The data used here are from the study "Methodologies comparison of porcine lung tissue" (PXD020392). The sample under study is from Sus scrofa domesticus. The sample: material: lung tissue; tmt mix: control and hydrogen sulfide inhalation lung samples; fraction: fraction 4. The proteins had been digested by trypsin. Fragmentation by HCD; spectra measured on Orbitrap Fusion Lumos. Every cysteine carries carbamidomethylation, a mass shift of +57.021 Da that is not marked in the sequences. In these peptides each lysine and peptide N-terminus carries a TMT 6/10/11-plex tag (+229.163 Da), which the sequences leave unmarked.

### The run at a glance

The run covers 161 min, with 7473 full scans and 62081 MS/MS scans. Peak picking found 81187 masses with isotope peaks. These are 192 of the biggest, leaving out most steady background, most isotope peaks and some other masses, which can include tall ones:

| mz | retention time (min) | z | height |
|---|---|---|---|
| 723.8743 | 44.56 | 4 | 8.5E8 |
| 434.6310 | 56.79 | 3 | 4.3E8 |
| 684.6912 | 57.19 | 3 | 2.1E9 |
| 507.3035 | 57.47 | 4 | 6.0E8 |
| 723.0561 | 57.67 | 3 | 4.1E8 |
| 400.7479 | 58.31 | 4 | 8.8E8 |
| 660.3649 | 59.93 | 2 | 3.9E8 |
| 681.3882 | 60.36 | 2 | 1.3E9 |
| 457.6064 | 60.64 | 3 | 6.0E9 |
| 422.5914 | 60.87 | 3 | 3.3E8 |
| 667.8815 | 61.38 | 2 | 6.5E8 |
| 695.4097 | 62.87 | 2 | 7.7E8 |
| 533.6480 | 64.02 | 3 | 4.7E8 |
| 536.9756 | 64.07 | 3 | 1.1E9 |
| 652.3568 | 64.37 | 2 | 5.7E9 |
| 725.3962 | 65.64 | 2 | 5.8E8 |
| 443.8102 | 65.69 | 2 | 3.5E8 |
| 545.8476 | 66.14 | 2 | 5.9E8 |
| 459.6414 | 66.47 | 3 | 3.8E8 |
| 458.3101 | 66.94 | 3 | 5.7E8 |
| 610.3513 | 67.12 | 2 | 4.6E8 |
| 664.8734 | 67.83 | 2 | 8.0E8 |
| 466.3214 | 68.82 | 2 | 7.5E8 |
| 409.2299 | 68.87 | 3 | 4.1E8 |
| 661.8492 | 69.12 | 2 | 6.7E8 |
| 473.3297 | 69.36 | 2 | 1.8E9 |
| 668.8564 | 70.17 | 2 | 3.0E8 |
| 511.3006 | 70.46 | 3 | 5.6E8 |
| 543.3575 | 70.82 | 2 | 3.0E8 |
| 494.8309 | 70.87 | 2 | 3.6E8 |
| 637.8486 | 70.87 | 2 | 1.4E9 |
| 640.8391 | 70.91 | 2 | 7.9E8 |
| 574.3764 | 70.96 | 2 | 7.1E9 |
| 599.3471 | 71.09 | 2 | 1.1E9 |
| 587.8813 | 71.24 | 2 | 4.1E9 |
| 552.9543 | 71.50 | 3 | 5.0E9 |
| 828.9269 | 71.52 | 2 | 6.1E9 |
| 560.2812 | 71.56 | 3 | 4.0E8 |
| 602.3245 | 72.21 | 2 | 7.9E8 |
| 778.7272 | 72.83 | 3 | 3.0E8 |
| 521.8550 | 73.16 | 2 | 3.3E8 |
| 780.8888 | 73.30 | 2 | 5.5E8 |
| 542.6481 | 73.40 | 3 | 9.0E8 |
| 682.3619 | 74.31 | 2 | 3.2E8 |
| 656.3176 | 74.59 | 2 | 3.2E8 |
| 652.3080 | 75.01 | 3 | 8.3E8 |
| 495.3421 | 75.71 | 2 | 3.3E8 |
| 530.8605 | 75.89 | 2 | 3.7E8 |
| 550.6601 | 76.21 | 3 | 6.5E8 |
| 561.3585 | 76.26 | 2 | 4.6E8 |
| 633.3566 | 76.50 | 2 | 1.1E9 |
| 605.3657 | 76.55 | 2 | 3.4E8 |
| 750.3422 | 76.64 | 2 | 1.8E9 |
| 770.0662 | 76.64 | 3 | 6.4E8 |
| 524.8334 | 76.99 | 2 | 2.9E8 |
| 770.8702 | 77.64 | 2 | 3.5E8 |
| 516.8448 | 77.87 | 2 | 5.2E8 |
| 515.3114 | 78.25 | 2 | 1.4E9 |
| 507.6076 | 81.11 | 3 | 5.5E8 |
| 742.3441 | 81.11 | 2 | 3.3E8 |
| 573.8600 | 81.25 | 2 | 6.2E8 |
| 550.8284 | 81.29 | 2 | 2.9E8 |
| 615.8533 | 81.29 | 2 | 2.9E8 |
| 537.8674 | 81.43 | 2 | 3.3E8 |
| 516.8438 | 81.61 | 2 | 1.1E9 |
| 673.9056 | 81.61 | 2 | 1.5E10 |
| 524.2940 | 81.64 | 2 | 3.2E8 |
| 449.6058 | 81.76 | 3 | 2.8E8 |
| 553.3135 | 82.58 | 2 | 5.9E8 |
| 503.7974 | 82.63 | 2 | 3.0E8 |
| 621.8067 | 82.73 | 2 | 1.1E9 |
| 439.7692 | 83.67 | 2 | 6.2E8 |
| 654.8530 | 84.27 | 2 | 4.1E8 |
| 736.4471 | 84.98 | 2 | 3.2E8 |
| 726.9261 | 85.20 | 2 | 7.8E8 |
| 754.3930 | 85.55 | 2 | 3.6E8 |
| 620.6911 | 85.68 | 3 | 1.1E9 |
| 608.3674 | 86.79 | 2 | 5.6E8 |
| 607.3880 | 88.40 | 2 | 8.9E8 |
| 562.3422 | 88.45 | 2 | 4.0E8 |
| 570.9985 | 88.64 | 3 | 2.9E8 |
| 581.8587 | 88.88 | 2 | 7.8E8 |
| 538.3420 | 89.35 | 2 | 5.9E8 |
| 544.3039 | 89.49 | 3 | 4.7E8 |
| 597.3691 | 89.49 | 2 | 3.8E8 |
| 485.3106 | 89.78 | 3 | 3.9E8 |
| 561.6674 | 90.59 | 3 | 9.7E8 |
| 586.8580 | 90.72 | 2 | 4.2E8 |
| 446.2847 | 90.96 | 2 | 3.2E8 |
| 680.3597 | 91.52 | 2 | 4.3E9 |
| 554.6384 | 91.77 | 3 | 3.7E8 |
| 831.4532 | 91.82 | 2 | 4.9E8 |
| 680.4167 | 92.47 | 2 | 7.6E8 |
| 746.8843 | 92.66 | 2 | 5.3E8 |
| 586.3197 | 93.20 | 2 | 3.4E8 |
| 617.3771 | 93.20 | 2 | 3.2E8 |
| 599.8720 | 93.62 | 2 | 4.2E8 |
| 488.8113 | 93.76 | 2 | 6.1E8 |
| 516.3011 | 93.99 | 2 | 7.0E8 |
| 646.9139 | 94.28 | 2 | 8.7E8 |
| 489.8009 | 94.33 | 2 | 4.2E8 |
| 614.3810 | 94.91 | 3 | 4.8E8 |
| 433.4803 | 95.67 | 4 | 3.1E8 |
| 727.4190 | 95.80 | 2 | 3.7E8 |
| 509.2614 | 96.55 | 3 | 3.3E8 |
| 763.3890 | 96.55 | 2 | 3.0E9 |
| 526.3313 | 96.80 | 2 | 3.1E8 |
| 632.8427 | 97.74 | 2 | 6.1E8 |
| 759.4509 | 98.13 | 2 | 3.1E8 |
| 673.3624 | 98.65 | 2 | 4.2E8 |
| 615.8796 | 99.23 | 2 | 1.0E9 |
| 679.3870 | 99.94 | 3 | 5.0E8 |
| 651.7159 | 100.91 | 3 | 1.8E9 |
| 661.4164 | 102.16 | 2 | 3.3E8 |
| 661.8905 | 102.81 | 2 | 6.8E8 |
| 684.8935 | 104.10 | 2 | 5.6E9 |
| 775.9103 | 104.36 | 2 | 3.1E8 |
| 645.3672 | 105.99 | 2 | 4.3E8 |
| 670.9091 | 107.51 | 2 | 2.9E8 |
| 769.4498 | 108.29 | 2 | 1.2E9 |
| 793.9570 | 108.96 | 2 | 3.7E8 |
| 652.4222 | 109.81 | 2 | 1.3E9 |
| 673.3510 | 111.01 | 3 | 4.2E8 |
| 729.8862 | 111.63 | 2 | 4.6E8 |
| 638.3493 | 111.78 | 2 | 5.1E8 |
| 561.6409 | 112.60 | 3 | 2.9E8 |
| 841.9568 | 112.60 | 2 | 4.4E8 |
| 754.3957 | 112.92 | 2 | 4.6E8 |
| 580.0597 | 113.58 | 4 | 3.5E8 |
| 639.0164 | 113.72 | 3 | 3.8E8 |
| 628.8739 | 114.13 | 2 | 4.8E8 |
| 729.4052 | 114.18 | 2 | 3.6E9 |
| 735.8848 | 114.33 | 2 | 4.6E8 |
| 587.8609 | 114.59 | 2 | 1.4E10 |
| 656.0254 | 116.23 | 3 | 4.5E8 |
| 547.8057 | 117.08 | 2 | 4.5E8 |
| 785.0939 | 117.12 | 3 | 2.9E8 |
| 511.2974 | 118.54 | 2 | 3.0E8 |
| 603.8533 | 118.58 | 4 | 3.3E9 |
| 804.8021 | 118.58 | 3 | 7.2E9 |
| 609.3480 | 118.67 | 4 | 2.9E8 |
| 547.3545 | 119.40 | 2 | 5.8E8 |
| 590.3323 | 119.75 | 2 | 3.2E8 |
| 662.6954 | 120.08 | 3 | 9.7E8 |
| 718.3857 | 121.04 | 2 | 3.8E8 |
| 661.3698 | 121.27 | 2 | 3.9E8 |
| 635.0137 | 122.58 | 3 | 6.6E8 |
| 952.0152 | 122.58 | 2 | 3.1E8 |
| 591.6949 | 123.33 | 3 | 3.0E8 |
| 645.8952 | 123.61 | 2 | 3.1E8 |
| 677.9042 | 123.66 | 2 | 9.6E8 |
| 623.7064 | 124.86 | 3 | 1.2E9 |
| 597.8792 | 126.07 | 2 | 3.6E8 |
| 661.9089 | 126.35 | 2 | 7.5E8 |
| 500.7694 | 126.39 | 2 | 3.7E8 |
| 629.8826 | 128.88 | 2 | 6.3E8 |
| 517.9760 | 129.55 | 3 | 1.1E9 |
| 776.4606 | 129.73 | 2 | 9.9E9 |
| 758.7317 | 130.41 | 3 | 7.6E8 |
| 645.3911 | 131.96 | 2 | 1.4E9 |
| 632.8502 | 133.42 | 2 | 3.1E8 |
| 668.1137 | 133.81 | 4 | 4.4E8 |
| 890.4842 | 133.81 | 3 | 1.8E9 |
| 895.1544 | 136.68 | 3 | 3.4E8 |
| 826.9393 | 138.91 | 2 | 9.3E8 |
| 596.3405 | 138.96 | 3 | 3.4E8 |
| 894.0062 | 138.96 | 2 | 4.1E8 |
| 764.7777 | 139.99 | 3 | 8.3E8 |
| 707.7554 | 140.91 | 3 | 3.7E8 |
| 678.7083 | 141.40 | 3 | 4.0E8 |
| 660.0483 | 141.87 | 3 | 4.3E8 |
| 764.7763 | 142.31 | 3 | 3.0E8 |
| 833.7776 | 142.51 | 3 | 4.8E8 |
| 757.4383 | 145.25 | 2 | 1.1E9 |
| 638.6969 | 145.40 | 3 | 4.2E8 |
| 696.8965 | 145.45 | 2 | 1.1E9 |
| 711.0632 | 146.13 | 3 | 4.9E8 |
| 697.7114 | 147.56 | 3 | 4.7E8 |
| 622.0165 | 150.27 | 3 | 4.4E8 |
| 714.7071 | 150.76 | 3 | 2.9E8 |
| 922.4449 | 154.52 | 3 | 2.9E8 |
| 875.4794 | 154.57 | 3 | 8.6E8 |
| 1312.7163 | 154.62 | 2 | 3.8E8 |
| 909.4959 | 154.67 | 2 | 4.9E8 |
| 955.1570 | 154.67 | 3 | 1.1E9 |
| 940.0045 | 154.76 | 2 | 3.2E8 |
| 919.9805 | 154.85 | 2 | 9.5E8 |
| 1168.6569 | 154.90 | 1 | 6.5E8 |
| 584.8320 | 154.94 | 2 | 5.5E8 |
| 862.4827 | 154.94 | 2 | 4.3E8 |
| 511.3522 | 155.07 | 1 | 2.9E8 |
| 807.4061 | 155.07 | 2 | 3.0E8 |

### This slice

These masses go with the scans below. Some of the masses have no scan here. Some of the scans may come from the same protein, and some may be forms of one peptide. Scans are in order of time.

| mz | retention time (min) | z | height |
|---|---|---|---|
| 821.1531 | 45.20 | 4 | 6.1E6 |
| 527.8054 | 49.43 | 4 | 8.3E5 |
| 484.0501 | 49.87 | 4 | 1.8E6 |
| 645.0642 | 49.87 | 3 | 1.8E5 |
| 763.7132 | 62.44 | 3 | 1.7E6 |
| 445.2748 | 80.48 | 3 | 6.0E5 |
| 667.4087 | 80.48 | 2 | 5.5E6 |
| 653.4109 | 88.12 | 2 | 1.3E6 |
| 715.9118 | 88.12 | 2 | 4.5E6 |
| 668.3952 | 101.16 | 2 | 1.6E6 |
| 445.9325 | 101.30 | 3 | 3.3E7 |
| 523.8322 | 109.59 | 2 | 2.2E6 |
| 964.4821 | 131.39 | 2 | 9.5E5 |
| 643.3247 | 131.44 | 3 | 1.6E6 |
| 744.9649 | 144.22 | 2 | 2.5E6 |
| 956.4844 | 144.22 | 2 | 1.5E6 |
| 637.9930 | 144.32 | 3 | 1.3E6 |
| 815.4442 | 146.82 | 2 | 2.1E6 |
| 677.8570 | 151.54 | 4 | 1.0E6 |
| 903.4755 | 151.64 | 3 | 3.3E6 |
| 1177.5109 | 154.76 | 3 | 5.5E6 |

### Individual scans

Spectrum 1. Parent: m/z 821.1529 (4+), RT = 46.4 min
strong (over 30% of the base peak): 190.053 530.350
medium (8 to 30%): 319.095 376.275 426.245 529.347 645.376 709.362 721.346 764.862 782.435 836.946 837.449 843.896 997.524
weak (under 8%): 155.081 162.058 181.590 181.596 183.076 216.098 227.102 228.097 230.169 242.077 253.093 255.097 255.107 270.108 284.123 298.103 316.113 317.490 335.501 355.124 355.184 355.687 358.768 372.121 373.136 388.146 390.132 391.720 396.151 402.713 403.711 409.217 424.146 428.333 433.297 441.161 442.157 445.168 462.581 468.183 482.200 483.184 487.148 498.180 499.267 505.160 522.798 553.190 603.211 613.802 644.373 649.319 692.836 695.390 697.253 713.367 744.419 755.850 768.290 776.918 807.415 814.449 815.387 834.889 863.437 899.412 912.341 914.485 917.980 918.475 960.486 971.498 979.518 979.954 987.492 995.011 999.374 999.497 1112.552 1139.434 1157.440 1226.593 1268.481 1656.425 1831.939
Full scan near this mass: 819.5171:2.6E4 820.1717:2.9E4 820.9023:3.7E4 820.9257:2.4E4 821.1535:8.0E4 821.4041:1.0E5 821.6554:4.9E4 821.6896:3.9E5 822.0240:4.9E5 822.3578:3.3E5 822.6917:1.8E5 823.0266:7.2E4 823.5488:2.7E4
Interpretation: no reliable match

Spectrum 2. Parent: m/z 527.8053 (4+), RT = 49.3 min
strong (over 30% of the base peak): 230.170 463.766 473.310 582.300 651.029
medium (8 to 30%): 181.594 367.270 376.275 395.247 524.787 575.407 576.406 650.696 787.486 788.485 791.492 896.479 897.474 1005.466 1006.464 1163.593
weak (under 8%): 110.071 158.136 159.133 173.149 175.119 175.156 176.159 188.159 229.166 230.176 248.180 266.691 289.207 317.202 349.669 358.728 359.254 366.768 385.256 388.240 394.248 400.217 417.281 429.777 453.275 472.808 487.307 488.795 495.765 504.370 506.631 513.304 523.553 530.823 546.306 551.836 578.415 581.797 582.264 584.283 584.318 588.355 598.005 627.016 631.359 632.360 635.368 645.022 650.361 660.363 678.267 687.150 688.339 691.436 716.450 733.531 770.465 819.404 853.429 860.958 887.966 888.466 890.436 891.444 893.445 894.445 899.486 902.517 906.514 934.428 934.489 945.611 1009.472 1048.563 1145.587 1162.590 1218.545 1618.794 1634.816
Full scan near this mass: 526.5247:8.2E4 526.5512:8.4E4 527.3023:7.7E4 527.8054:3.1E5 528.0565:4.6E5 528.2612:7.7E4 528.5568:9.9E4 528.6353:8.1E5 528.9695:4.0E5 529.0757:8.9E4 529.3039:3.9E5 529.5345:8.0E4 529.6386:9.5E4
Interpretation: unidentified

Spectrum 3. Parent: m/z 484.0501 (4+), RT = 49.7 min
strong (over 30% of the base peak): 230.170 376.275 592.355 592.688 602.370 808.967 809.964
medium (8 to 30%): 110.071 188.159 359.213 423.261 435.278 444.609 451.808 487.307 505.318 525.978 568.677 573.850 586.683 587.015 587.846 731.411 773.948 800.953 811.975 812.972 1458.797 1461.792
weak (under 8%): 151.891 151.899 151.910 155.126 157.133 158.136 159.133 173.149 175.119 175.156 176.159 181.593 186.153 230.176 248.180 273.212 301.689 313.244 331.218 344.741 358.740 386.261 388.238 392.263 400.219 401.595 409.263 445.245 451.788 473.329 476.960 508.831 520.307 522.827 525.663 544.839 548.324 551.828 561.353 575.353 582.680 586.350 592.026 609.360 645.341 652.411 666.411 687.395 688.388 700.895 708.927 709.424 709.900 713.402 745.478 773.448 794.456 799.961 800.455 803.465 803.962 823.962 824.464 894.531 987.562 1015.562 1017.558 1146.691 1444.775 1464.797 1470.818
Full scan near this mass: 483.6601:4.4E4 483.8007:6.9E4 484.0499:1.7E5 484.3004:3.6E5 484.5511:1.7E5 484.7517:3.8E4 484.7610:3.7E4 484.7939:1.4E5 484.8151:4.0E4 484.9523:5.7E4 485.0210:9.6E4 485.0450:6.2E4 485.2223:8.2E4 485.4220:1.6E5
Interpretation: EKEKEPEK [very strong]
Peak assignments: 230.170 = cleaved tag | 602.370 = y3 | 376.275 = y1 | 444.609 = b5³⁺ | 731.411 = y4 | 487.307 = y2-H2O | 359.213 = b1 | 505.318 = y2 | 423.261 = b3²⁺ | 544.839 = y5²⁺ | 609.360 = y6²⁺ | 331.218 = a1 | 666.411 = b5²⁺ | 401.595 = b4³⁺ | 713.402 = y4-H2O | 525.663 = y7³⁺ | 476.960 = b6³⁺ | 301.689 = y3²⁺ | 358.740 = b2²⁺

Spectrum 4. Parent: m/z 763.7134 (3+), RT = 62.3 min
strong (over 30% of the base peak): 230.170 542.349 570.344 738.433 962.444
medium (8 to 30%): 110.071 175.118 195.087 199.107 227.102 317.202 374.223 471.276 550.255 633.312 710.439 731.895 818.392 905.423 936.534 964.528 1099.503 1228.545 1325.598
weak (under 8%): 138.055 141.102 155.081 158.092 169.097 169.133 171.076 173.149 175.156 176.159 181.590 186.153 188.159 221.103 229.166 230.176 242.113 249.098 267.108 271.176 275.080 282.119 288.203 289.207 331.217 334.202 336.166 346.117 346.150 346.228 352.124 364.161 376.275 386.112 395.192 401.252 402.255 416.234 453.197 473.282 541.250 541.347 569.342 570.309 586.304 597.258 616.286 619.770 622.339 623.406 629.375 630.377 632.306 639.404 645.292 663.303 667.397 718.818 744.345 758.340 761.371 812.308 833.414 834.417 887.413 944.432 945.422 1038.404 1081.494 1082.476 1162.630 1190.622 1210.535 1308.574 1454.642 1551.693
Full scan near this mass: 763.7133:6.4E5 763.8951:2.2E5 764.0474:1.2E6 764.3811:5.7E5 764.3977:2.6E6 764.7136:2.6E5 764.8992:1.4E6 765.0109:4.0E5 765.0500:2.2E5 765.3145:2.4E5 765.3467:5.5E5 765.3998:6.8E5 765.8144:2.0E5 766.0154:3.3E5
Interpretation: SGPVPAPEPEHGSGQCGGAIR [very strong]
Peak assignments: 570.344 = b4 | 962.444 = y10 | 542.349 = a4 | 738.433 = b6 | 230.170 = cleaved tag | 374.223 = b2 | 710.439 = a6 | 110.071 = H immonium | 1099.503 = y11 | 905.423 = y9 | 227.102 = int(PE) | 1325.598 = y13 | 550.255 = y11²⁺ | 199.107 = int(PE-CO) | 175.118 = y1 | 818.392 = y8 | 964.528 = b8 | 633.312 = y6 | 195.087 = int(HG) | 471.276 = b3 | 317.202 = b1 | 1228.545 = y12 | 936.534 = a8 | 667.397 = b5 | 473.282 = y5 | 169.097 = int(PA) | 663.303 = y13²⁺ | 541.250 = y11-H2O²⁺ | 395.192 = int(PAPE) | 249.098 = int(EH-H2O) | 1551.693 = y15 | 267.108 = int(EH) | 141.102 = int(PA-CO) | 944.432 = y10-H2O | 1190.622 = b10 | 761.371 = y7 | 1082.476 = y11-NH3 | 364.161 = int(PEH) | 271.176 = y2-NH3 | 945.422 = y10-NH3 | 346.117 = int(GQC) | 1210.535 = y12-H2O | 639.404 = a5 | 289.207 = a1 | 887.413 = y9-H2O | 616.286 = y6-NH3 | 275.080 = int(CGG) | 346.228 = a2 | 453.197 = int(PEPE) | 288.203 = y2 | 1308.574 = y13-NH3 | 1162.630 = a10 | 744.345 = y7-NH3 | 718.818 = y14-H2O²⁺ | 155.081 = int(GP) | 1454.642 = y14 | 346.150 = int(PEH-H2O) | 282.119 = int(HGS) | 1081.494 = y11-H2O | 158.092 = y1-NH3

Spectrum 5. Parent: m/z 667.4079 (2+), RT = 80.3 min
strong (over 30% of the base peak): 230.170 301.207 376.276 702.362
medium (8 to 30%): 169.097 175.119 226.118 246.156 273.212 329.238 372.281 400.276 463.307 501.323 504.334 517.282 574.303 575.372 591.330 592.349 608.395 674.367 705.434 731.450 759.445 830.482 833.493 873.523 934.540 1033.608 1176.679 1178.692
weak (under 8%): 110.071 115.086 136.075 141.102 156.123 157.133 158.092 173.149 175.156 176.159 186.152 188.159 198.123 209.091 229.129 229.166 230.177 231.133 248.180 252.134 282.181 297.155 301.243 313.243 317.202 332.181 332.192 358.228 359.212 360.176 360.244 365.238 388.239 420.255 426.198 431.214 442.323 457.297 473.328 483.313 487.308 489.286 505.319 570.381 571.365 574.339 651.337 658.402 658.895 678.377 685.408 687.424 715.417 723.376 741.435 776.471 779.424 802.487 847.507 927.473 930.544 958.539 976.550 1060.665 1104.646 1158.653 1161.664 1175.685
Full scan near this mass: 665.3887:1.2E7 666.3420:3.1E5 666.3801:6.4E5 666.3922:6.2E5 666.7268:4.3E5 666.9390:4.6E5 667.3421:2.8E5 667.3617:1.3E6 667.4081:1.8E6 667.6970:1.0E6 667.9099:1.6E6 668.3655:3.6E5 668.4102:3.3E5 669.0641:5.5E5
Interpretation: AVSAALESK [very strong]
Peak assignments: 230.170 = cleaved tag | 301.207 = b1 | 376.276 = y1 | 400.276 = b2 | 759.445 = y5-NH3 | 273.212 = a1 | 463.307 = y2 | 830.482 = y6-NH3 | 934.540 = y7 | 372.281 = a2 | 592.349 = y3 | 1033.608 = y8 | 705.434 = y4 | 958.539 = b8 | 776.471 = y5 | 487.308 = b3 | 574.339 = y3-H2O | 930.544 = a8 | 687.424 = y4-H2O | 847.507 = y6 | 658.402 = precursor-H2O²⁺ | 658.895 = precursor-NH3²⁺

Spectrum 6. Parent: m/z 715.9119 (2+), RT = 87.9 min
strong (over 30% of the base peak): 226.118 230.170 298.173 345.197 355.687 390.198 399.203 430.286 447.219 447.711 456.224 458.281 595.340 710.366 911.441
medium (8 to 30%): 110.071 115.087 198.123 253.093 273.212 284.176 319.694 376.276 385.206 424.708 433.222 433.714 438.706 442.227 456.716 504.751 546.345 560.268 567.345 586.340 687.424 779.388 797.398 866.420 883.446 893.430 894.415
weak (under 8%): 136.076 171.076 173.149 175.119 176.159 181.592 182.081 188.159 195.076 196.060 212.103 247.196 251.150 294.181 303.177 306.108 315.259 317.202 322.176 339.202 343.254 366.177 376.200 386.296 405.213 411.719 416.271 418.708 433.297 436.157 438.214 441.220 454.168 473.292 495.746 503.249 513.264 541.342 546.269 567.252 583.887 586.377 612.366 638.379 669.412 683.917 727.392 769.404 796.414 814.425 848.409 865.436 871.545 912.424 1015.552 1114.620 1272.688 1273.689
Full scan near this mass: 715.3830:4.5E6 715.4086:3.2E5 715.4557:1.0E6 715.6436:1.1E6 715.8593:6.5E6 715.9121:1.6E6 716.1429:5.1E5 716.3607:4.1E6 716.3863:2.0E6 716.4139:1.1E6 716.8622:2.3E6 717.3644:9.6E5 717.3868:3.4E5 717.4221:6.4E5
Interpretation: SVGLTLAQEQR [strong]
Peak assignments: 230.170 = cleaved tag | 687.424 = b5 | 175.119 = y1 | 317.202 = b1 | 303.177 = y2 | 586.377 = b4 | 473.292 = b3 | 1015.552 = y9 | 871.545 = b7 | 1114.620 = y10 | 416.271 = b2 | 669.412 = b5-H2O

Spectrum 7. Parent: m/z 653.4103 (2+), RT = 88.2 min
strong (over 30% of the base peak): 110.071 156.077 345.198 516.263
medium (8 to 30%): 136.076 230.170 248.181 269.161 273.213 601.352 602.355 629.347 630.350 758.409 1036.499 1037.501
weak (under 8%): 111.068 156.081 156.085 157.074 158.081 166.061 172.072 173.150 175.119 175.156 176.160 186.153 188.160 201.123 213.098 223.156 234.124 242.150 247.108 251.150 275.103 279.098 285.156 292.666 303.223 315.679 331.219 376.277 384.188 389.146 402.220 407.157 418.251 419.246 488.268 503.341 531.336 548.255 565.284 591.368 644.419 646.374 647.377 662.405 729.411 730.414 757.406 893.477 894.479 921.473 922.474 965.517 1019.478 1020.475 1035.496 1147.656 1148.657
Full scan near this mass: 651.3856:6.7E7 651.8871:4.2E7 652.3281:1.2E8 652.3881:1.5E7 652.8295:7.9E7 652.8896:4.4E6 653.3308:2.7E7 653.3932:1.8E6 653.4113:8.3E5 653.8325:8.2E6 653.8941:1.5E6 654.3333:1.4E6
Interpretation: TSLIAASGK [strong]
Peak assignments: 230.170 = cleaved tag | 376.277 = y1 | 531.336 = b3 | 418.251 = b2 | 331.219 = b1 | 662.405 = y5 | 644.419 = b4 | 303.223 = a1 | 591.368 = y4 | 503.341 = a3

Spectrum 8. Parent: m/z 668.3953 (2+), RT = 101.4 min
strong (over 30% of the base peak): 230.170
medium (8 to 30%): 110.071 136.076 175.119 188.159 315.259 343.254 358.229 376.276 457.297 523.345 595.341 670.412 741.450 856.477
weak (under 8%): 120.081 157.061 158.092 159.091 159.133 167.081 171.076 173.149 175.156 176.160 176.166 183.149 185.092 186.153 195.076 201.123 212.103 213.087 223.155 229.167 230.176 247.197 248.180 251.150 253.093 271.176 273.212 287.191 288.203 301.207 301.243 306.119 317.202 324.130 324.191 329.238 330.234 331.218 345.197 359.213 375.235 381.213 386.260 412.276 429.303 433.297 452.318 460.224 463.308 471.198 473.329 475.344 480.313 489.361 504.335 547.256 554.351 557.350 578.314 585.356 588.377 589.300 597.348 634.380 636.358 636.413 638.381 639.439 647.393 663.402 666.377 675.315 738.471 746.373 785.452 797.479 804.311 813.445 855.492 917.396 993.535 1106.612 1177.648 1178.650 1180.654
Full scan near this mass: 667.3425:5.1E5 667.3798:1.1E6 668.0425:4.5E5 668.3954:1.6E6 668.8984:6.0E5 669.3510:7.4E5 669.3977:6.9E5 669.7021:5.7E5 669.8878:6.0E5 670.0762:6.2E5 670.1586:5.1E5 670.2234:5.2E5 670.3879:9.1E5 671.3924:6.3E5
Interpretation: LHDAFFK [very strong]
Peak assignments: 230.170 = cleaved tag | 376.276 = y1 | 110.071 = H immonium | 595.341 = b3 | 343.254 = b1 | 741.450 = y4 | 315.259 = a1 | 523.345 = y2 | 670.412 = y3 | 856.477 = y5 | 993.535 = y6 | 666.377 = b4 | 480.313 = b2 | 120.081 = F immonium | 813.445 = b5 | 785.452 = a5 | 452.318 = a2 | 324.130 = int(HDA) | 471.198 = int(HDAF) | 638.381 = a4

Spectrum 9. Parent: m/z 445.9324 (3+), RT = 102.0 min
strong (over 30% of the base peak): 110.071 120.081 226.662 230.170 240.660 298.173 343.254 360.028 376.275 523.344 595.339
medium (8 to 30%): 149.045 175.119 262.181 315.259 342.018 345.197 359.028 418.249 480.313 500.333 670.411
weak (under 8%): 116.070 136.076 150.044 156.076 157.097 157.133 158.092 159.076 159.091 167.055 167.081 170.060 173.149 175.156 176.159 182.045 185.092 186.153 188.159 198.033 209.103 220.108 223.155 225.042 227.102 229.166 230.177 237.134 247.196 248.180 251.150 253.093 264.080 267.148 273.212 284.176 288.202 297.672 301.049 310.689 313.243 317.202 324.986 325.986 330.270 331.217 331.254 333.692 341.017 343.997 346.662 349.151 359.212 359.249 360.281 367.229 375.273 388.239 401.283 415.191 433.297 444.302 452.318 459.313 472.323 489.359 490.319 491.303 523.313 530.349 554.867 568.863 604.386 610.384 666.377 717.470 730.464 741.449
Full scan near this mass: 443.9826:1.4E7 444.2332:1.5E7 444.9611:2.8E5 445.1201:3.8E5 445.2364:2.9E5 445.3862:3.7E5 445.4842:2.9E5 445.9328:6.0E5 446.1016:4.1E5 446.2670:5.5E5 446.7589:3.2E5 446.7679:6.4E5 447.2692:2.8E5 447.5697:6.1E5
Same neutral mass as scan 8, in a different charge state. Recurring here: scan 8's b1, b2, b3, b4, y1, y2, y3 and y4.
Interpretation: LHDAFFK [very strong]
Peak assignments: 230.170 = cleaved tag | 298.173 = b3²⁺ | 343.254 = b1 | 376.275 = y1 | 240.660 = b2²⁺ | 110.071 = H immonium | 120.081 = F immonium | 523.344 = y2 | 595.339 = b3 | 315.259 = a1 | 480.313 = b2 | 670.411 = y3 | 333.692 = b4²⁺ | 452.318 = a2 | 666.377 = b4 | 253.093 = int(HD) | 741.449 = y4 | 359.249 = y1-NH3

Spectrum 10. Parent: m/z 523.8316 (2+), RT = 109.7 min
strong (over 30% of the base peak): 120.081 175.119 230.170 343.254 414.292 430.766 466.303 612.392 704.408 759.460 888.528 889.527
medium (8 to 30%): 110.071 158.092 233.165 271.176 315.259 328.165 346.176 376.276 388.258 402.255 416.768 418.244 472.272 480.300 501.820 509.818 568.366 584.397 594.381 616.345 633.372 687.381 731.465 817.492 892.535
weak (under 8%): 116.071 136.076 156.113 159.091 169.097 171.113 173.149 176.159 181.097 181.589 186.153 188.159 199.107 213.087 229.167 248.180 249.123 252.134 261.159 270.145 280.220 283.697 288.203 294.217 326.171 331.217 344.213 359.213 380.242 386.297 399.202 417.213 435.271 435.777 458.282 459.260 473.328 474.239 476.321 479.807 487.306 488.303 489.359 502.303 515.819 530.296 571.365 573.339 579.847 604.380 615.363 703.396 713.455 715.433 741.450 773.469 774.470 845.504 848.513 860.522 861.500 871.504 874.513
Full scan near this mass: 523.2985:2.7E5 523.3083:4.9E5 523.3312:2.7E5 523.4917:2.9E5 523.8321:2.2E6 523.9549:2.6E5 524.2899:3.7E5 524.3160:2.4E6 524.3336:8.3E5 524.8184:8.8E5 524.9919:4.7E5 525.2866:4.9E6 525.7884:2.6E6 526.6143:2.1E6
Interpretation: IAPTFLR [very strong]
Peak assignments: 230.170 = cleaved tag | 175.119 = y1 | 414.292 = b2 | 612.392 = b4 | 343.254 = b1 | 704.408 = y6 | 120.081 = F immonium | 759.460 = b5 | 731.465 = a5 | 633.372 = y5 | 315.259 = a1 | 594.381 = b4-H2O | 616.345 = y5-NH3 | 158.092 = y1-NH3 | 271.176 = y2-NH3 | 346.176 = int(PTF) | 328.165 = int(PTF-H2O) | 584.397 = a4 | 687.381 = y6-NH3 | 418.244 = y3-NH3 | 288.203 = y2 | 459.260 = int(PTFL) | 386.297 = a2 | 741.450 = b5-H2O | 417.213 = int(APTF) | 270.145 = int(APT) | 252.134 = int(APT-H2O) | 435.271 = y3 | 615.363 = y5-H2O

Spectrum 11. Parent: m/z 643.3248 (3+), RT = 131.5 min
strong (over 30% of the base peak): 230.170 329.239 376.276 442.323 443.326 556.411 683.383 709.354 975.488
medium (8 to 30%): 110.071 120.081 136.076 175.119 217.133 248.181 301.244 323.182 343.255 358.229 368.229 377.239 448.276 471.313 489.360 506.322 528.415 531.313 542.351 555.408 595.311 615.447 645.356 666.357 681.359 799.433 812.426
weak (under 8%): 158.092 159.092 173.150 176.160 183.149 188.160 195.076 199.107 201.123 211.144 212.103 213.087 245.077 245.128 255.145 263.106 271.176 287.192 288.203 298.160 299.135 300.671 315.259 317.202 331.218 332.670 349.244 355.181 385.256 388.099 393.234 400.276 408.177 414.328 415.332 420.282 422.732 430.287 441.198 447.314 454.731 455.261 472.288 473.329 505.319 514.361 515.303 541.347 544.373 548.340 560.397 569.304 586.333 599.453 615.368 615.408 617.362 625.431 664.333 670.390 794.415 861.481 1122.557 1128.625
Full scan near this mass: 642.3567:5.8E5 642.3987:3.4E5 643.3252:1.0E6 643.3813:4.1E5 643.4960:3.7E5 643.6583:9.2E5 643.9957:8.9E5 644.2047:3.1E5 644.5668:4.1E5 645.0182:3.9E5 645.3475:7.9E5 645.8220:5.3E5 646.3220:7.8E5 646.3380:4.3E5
Interpretation: FAM[Oxidation]NPFYEPNSPIR [very strong]
Peak assignments: 230.170 = cleaved tag | 683.383 = y6 | 709.354 = b4 | 975.488 = y8 | 448.276 = b2 | 595.311 = b3 | 645.356 = b4-CH4SO | 175.119 = y1 | 136.076 = Y immonium | 368.229 = y3-NH3 | 812.426 = y7 | 377.239 = b1 | 681.359 = a4 | 531.313 = b3-CH4SO | 120.081 = F immonium | 666.357 = y6-NH3 | 586.333 = y5 | 385.256 = y3 | 349.244 = a1 | 1122.557 = y9 | 299.135 = int(PNS) | 794.415 = y7-H2O | 472.288 = y4 | 420.282 = a2 | 569.304 = y5-NH3 | 455.261 = y4-NH3 | 158.092 = y1-NH3 | 288.203 = y2 | 271.176 = y2-NH3

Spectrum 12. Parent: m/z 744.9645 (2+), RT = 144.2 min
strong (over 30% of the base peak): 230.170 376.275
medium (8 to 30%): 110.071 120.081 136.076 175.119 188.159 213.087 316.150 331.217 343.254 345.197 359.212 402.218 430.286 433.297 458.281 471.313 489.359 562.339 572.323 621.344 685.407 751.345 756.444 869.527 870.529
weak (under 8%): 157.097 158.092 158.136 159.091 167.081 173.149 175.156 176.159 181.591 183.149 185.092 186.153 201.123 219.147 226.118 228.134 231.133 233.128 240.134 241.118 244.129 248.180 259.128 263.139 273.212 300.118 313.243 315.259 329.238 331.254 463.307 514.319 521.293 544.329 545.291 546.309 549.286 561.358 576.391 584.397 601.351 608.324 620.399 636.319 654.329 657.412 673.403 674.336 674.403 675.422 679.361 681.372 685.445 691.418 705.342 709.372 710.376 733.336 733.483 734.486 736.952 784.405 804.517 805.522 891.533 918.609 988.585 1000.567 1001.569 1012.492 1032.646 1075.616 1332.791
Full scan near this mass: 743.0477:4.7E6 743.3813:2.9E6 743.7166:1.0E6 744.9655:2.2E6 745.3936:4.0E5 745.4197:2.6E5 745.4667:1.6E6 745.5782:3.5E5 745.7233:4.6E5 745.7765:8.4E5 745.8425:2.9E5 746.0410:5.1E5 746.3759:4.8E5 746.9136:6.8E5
Interpretation: EVNLALMLK [very strong]
Peak assignments: 230.170 = cleaved tag | 376.275 = y1 | 359.212 = b1 | 572.323 = b3 | 331.217 = a1 | 458.281 = b2 | 756.444 = b5 | 685.407 = b4 | 489.359 = y2 | 430.286 = a2 | 869.527 = b6 | 657.412 = a4 | 620.399 = y3 | 804.517 = y5 | 733.483 = y4 | 544.329 = a3 | 1000.567 = b7

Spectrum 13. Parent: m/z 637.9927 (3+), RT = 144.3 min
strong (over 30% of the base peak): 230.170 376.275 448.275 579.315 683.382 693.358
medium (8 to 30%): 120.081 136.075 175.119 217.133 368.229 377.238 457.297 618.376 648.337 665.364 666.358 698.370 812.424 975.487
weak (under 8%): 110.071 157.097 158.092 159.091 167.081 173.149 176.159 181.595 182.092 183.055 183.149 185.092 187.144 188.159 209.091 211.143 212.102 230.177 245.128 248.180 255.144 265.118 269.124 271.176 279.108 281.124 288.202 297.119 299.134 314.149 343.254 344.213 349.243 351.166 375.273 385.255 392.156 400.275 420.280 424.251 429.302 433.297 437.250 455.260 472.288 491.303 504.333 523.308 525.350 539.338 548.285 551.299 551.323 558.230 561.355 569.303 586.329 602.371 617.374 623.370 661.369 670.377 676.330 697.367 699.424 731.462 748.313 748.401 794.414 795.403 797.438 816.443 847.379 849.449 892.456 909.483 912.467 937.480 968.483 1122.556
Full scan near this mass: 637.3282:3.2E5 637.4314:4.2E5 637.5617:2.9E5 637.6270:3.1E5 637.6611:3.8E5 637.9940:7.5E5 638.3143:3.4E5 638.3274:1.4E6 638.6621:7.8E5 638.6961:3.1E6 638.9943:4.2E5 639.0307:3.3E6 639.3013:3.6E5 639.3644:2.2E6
Relative to scan 11, the neutral mass is about 16.00 Da lighter. Recurring here: scan 11's y2, y3, y4, y5, y6, y7, y8 and y9. Shifted by that mass: that scan's b3 to 579.315, b4 to 693.358.
Interpretation: FAMNPFYEPNSPIR [very strong]
Peak assignments: 693.358 = b4 | 683.382 = y6 | 230.170 = cleaved tag | 579.315 = b3 | 448.275 = b2 | 975.487 = y8 | 136.075 = Y immonium | 175.119 = y1 | 665.364 = a4 | 217.133 = int(PF-CO) | 377.238 = b1 | 120.081 = F immonium | 812.424 = y7 | 368.229 = y3-NH3 | 666.358 = y6-NH3 | 385.255 = y3 | 299.134 = int(PNS) | 420.280 = a2 | 212.102 = int(NP) | 349.243 = a1 | 586.329 = y5 | 472.288 = y4 | 183.149 = int(PI-CO) | 1122.556 = y9 | 245.128 = int(PF) | 288.202 = y2 | 569.303 = y5-NH3 | 551.323 = a3 | 937.480 = b6 | 158.092 = y1-NH3 | 455.260 = y4-NH3 | 909.483 = a6 | 794.414 = y7-H2O | 281.124 = int(PNS-H2O) | 271.176 = y2-NH3 | 211.143 = int(PI) | 676.330 = b4-NH3 | 157.097 = int(SP-CO) | 795.403 = y7-NH3 | 185.092 = int(SP) | 167.081 = int(SP-H2O)

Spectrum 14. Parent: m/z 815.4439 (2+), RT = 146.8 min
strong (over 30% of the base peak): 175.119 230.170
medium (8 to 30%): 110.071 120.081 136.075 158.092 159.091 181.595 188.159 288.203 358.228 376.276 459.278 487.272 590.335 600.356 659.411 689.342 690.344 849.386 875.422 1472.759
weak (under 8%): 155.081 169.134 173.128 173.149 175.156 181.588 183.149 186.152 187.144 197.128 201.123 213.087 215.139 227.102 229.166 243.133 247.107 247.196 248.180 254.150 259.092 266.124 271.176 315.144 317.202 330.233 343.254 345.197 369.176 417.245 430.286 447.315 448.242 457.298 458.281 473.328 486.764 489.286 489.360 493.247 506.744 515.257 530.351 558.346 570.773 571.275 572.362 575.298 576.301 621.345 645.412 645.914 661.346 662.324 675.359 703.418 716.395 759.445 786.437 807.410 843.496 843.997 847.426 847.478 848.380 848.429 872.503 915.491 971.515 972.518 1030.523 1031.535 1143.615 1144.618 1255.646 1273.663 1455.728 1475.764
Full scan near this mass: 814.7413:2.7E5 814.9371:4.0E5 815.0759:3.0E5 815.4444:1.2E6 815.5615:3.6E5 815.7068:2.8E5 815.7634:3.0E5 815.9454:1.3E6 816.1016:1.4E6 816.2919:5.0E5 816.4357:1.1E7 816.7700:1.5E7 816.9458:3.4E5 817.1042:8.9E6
Interpretation: QELWQGLEELR [very strong]
Peak assignments: 230.170 = cleaved tag | 175.119 = y1 | 159.091 = W immonium | 600.356 = b3 | 487.272 = b2 | 288.203 = y2 | 358.228 = b1 | 158.092 = y1-NH3 | 459.278 = a2 | 786.437 = b4 | 1144.618 = y9 iso1 | 1143.615 = y9 | 271.176 = y2-NH3 | 330.233 = a1 | 971.515 = b6 | 716.395 = y6 | 417.245 = y3 | 572.362 = a3 | 1030.523 = y8

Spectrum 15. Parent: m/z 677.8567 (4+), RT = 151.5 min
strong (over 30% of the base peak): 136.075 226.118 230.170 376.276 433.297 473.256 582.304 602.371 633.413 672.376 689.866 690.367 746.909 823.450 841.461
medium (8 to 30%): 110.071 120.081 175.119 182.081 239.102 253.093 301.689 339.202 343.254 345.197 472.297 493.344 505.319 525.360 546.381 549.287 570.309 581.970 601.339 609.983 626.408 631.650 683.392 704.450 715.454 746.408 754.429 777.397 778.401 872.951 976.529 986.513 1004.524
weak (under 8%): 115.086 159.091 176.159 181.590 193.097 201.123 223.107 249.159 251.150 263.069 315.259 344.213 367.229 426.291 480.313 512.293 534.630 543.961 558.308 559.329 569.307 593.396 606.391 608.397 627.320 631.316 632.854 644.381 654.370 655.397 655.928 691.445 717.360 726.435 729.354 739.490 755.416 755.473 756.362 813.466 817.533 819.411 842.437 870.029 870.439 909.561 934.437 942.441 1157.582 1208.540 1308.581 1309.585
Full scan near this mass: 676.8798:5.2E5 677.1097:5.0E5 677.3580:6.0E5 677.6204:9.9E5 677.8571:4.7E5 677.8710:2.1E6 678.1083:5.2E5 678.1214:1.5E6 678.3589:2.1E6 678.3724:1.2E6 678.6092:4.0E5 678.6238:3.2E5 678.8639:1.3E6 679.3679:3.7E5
Interpretation: IEEAM[Oxidation]DGSETPQLFTVLPEK [very strong]
Peak assignments: 602.371 = y3 | 230.170 = cleaved tag | 376.276 = y1 | 672.376 = b4 | 601.339 = b3 | 505.319 = y2 | 120.081 = F immonium | 301.689 = y3²⁺ | 715.454 = y4 | 339.202 = int(PQL) | 343.254 = b1 | 472.297 = b2 | 654.370 = b4-H2O | 870.439 = b6-CH4SO | 819.411 = b5 | 934.437 = b6 | 1309.585 = b10 iso1 | 1308.581 = b10 | 315.259 = a1 | 644.381 = a4 | 755.416 = b5-CH4SO

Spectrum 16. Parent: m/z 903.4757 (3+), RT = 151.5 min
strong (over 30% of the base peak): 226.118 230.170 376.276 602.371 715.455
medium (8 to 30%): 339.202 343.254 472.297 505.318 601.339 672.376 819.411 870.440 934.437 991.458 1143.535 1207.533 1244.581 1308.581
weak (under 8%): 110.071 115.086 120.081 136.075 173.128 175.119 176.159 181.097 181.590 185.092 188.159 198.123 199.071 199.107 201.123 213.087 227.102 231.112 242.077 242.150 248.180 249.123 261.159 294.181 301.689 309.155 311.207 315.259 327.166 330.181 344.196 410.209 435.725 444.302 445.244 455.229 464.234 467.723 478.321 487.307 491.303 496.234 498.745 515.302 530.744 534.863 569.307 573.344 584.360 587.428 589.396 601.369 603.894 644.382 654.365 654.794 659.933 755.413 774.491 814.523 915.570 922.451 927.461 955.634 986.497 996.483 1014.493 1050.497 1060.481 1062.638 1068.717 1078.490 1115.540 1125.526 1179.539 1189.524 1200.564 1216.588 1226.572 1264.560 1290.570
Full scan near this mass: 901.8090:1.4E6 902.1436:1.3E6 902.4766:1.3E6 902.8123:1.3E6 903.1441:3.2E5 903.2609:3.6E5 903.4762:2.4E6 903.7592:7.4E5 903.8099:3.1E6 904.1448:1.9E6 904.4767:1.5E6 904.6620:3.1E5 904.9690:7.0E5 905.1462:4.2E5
Same neutral mass as scan 15, at another charge and at about the same time. Shared peaks include scan 15's b5, b6, b10, y1, y2, y3, y3²⁺ and y4.
Interpretation: IEEAM[Oxidation]DGSETPQLFTVLPEK [very strong]
Peak assignments: 602.371 = y3 | 226.118 = int(PQ) | 230.170 = cleaved tag | 376.276 = y1 | 715.455 = y4 | 672.376 = b4 | 601.339 = b3 | 870.440 = b6-CH4SO | 339.202 = int(PQL) | 1143.535 = b9-CH4SO | 934.437 = b6 | 472.297 = b2 | 505.318 = y2 | 1308.581 = b10 | 1207.533 = b9 | 343.254 = b1 | 819.411 = b5 | 991.458 = b7 | 1244.581 = b10-CH4SO | 1078.490 = b8 | 927.461 = b7-CH4SO | 198.123 = int(PQ-CO) | 315.259 = a1 | 1014.493 = b8-CH4SO | 755.413 = b5-CH4SO | 120.081 = F immonium | 915.570 = y6 | 1290.570 = b10-H2O | 814.523 = y5 | 231.112 = int(FT-H2O) | 1062.638 = y7 | 573.344 = a3 | 644.382 = a4 | 1060.481 = b8-H2O | 301.689 = y3²⁺ | 1179.539 = a9 | 173.128 = int(TV-CO) | 444.302 = a2 | 201.123 = int(TV) | 199.107 = int(TP) | 227.102 = int(PE) | 242.150 = int(QL) | 327.166 = int(TPQ) | 654.365 = b4-H2O | 181.097 = int(TP-H2O) | 584.360 = y3-H2O | 487.307 = y2-H2O | 261.159 = int(LF) | 1189.524 = b9-H2O | 309.155 = int(TPQ-H2O) | 1050.497 = a8 | 249.123 = int(FT)

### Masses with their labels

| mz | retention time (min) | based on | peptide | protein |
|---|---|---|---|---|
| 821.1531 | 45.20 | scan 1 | unknown | - |
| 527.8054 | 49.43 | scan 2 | unknown | - |
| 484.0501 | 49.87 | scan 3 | EKEKEPEK | Splicing factor 3B subunit 2 (A0A480YNV9) |
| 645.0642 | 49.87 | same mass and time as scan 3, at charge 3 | EKEKEPEK | Splicing factor 3B subunit 2 (A0A480YNV9) |
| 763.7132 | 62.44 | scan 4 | SGPVPAPEPEHGSGQCGGAIR | JCAD |
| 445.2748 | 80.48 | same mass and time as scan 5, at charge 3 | AVSAALESK | G protein-regulated inducer of neurite outgrowth C-terminal domain-containing protein (A0A8D1X2T7) |
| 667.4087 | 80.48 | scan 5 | AVSAALESK | G protein-regulated inducer of neurite outgrowth C-terminal domain-containing protein (A0A8D1X2T7) |
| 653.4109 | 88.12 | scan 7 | TSLIAASGK | G protein-regulated inducer of neurite outgrowth C-terminal domain-containing protein (A0A8D1X2T7) |
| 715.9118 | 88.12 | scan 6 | SVGLTLAQEQR | JCAD |
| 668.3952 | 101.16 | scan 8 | LHDAFFK | Splicing factor 3B subunit 2 (A0A480YNV9) |
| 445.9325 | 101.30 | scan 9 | LHDAFFK | Splicing factor 3B subunit 2 (A0A480YNV9) |
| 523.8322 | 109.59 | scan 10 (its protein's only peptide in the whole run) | IAPTFLR | Selenoprotein O (A0A8D1RIZ6) (rests on one peptide) |
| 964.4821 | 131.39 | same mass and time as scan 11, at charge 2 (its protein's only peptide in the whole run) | FAM[Oxidation]NPFYEPNSPIR | TRAPPC2 (rests on one peptide) |
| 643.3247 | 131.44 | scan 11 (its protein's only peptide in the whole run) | FAM[Oxidation]NPFYEPNSPIR | TRAPPC2 (rests on one peptide) |
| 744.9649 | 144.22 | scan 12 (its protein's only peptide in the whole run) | EVNLALMLK | protein-glutamine gamma-glutamyltransferase (A0A8D1DZG0) (rests on one peptide) |
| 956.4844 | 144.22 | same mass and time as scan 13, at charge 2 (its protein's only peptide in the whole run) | FAMNPFYEPNSPIR | TRAPPC2 (rests on one peptide) |
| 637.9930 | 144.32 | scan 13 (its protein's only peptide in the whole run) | FAMNPFYEPNSPIR | TRAPPC2 (rests on one peptide) |
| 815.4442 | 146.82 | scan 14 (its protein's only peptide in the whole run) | QELWQGLEELR | PPP2R5B (rests on one peptide) |
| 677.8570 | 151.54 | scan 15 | IEEAM[Oxidation]DGSETPQLFTVLPEK | Splicing factor 3B subunit 2 (A0A480YNV9) |
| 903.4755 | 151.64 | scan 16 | IEEAM[Oxidation]DGSETPQLFTVLPEK | Splicing factor 3B subunit 2 (A0A480YNV9) |
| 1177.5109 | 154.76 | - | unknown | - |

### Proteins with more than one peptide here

- Scans 3, 8, 9, 15 and 16: 3 peptides of Splicing factor 3B subunit 2 (A0A480YNV9). These scans cover residues 406-413, 575-581 and 775-794 of its 899 residues.
- Scans 4 and 6: 2 peptides of Junctional cadherin 5 associated (JCAD, A0A8D1RT29). These scans cover residues 504-524 and 1084-1094 of its 1378 residues.
- Scans 5 and 7: 2 peptides of G protein-regulated inducer of neurite outgrowth C-terminal domain-containing protein (A0A8D1X2T7). These scans cover residues 13-21 and 402-410 of its 776 residues.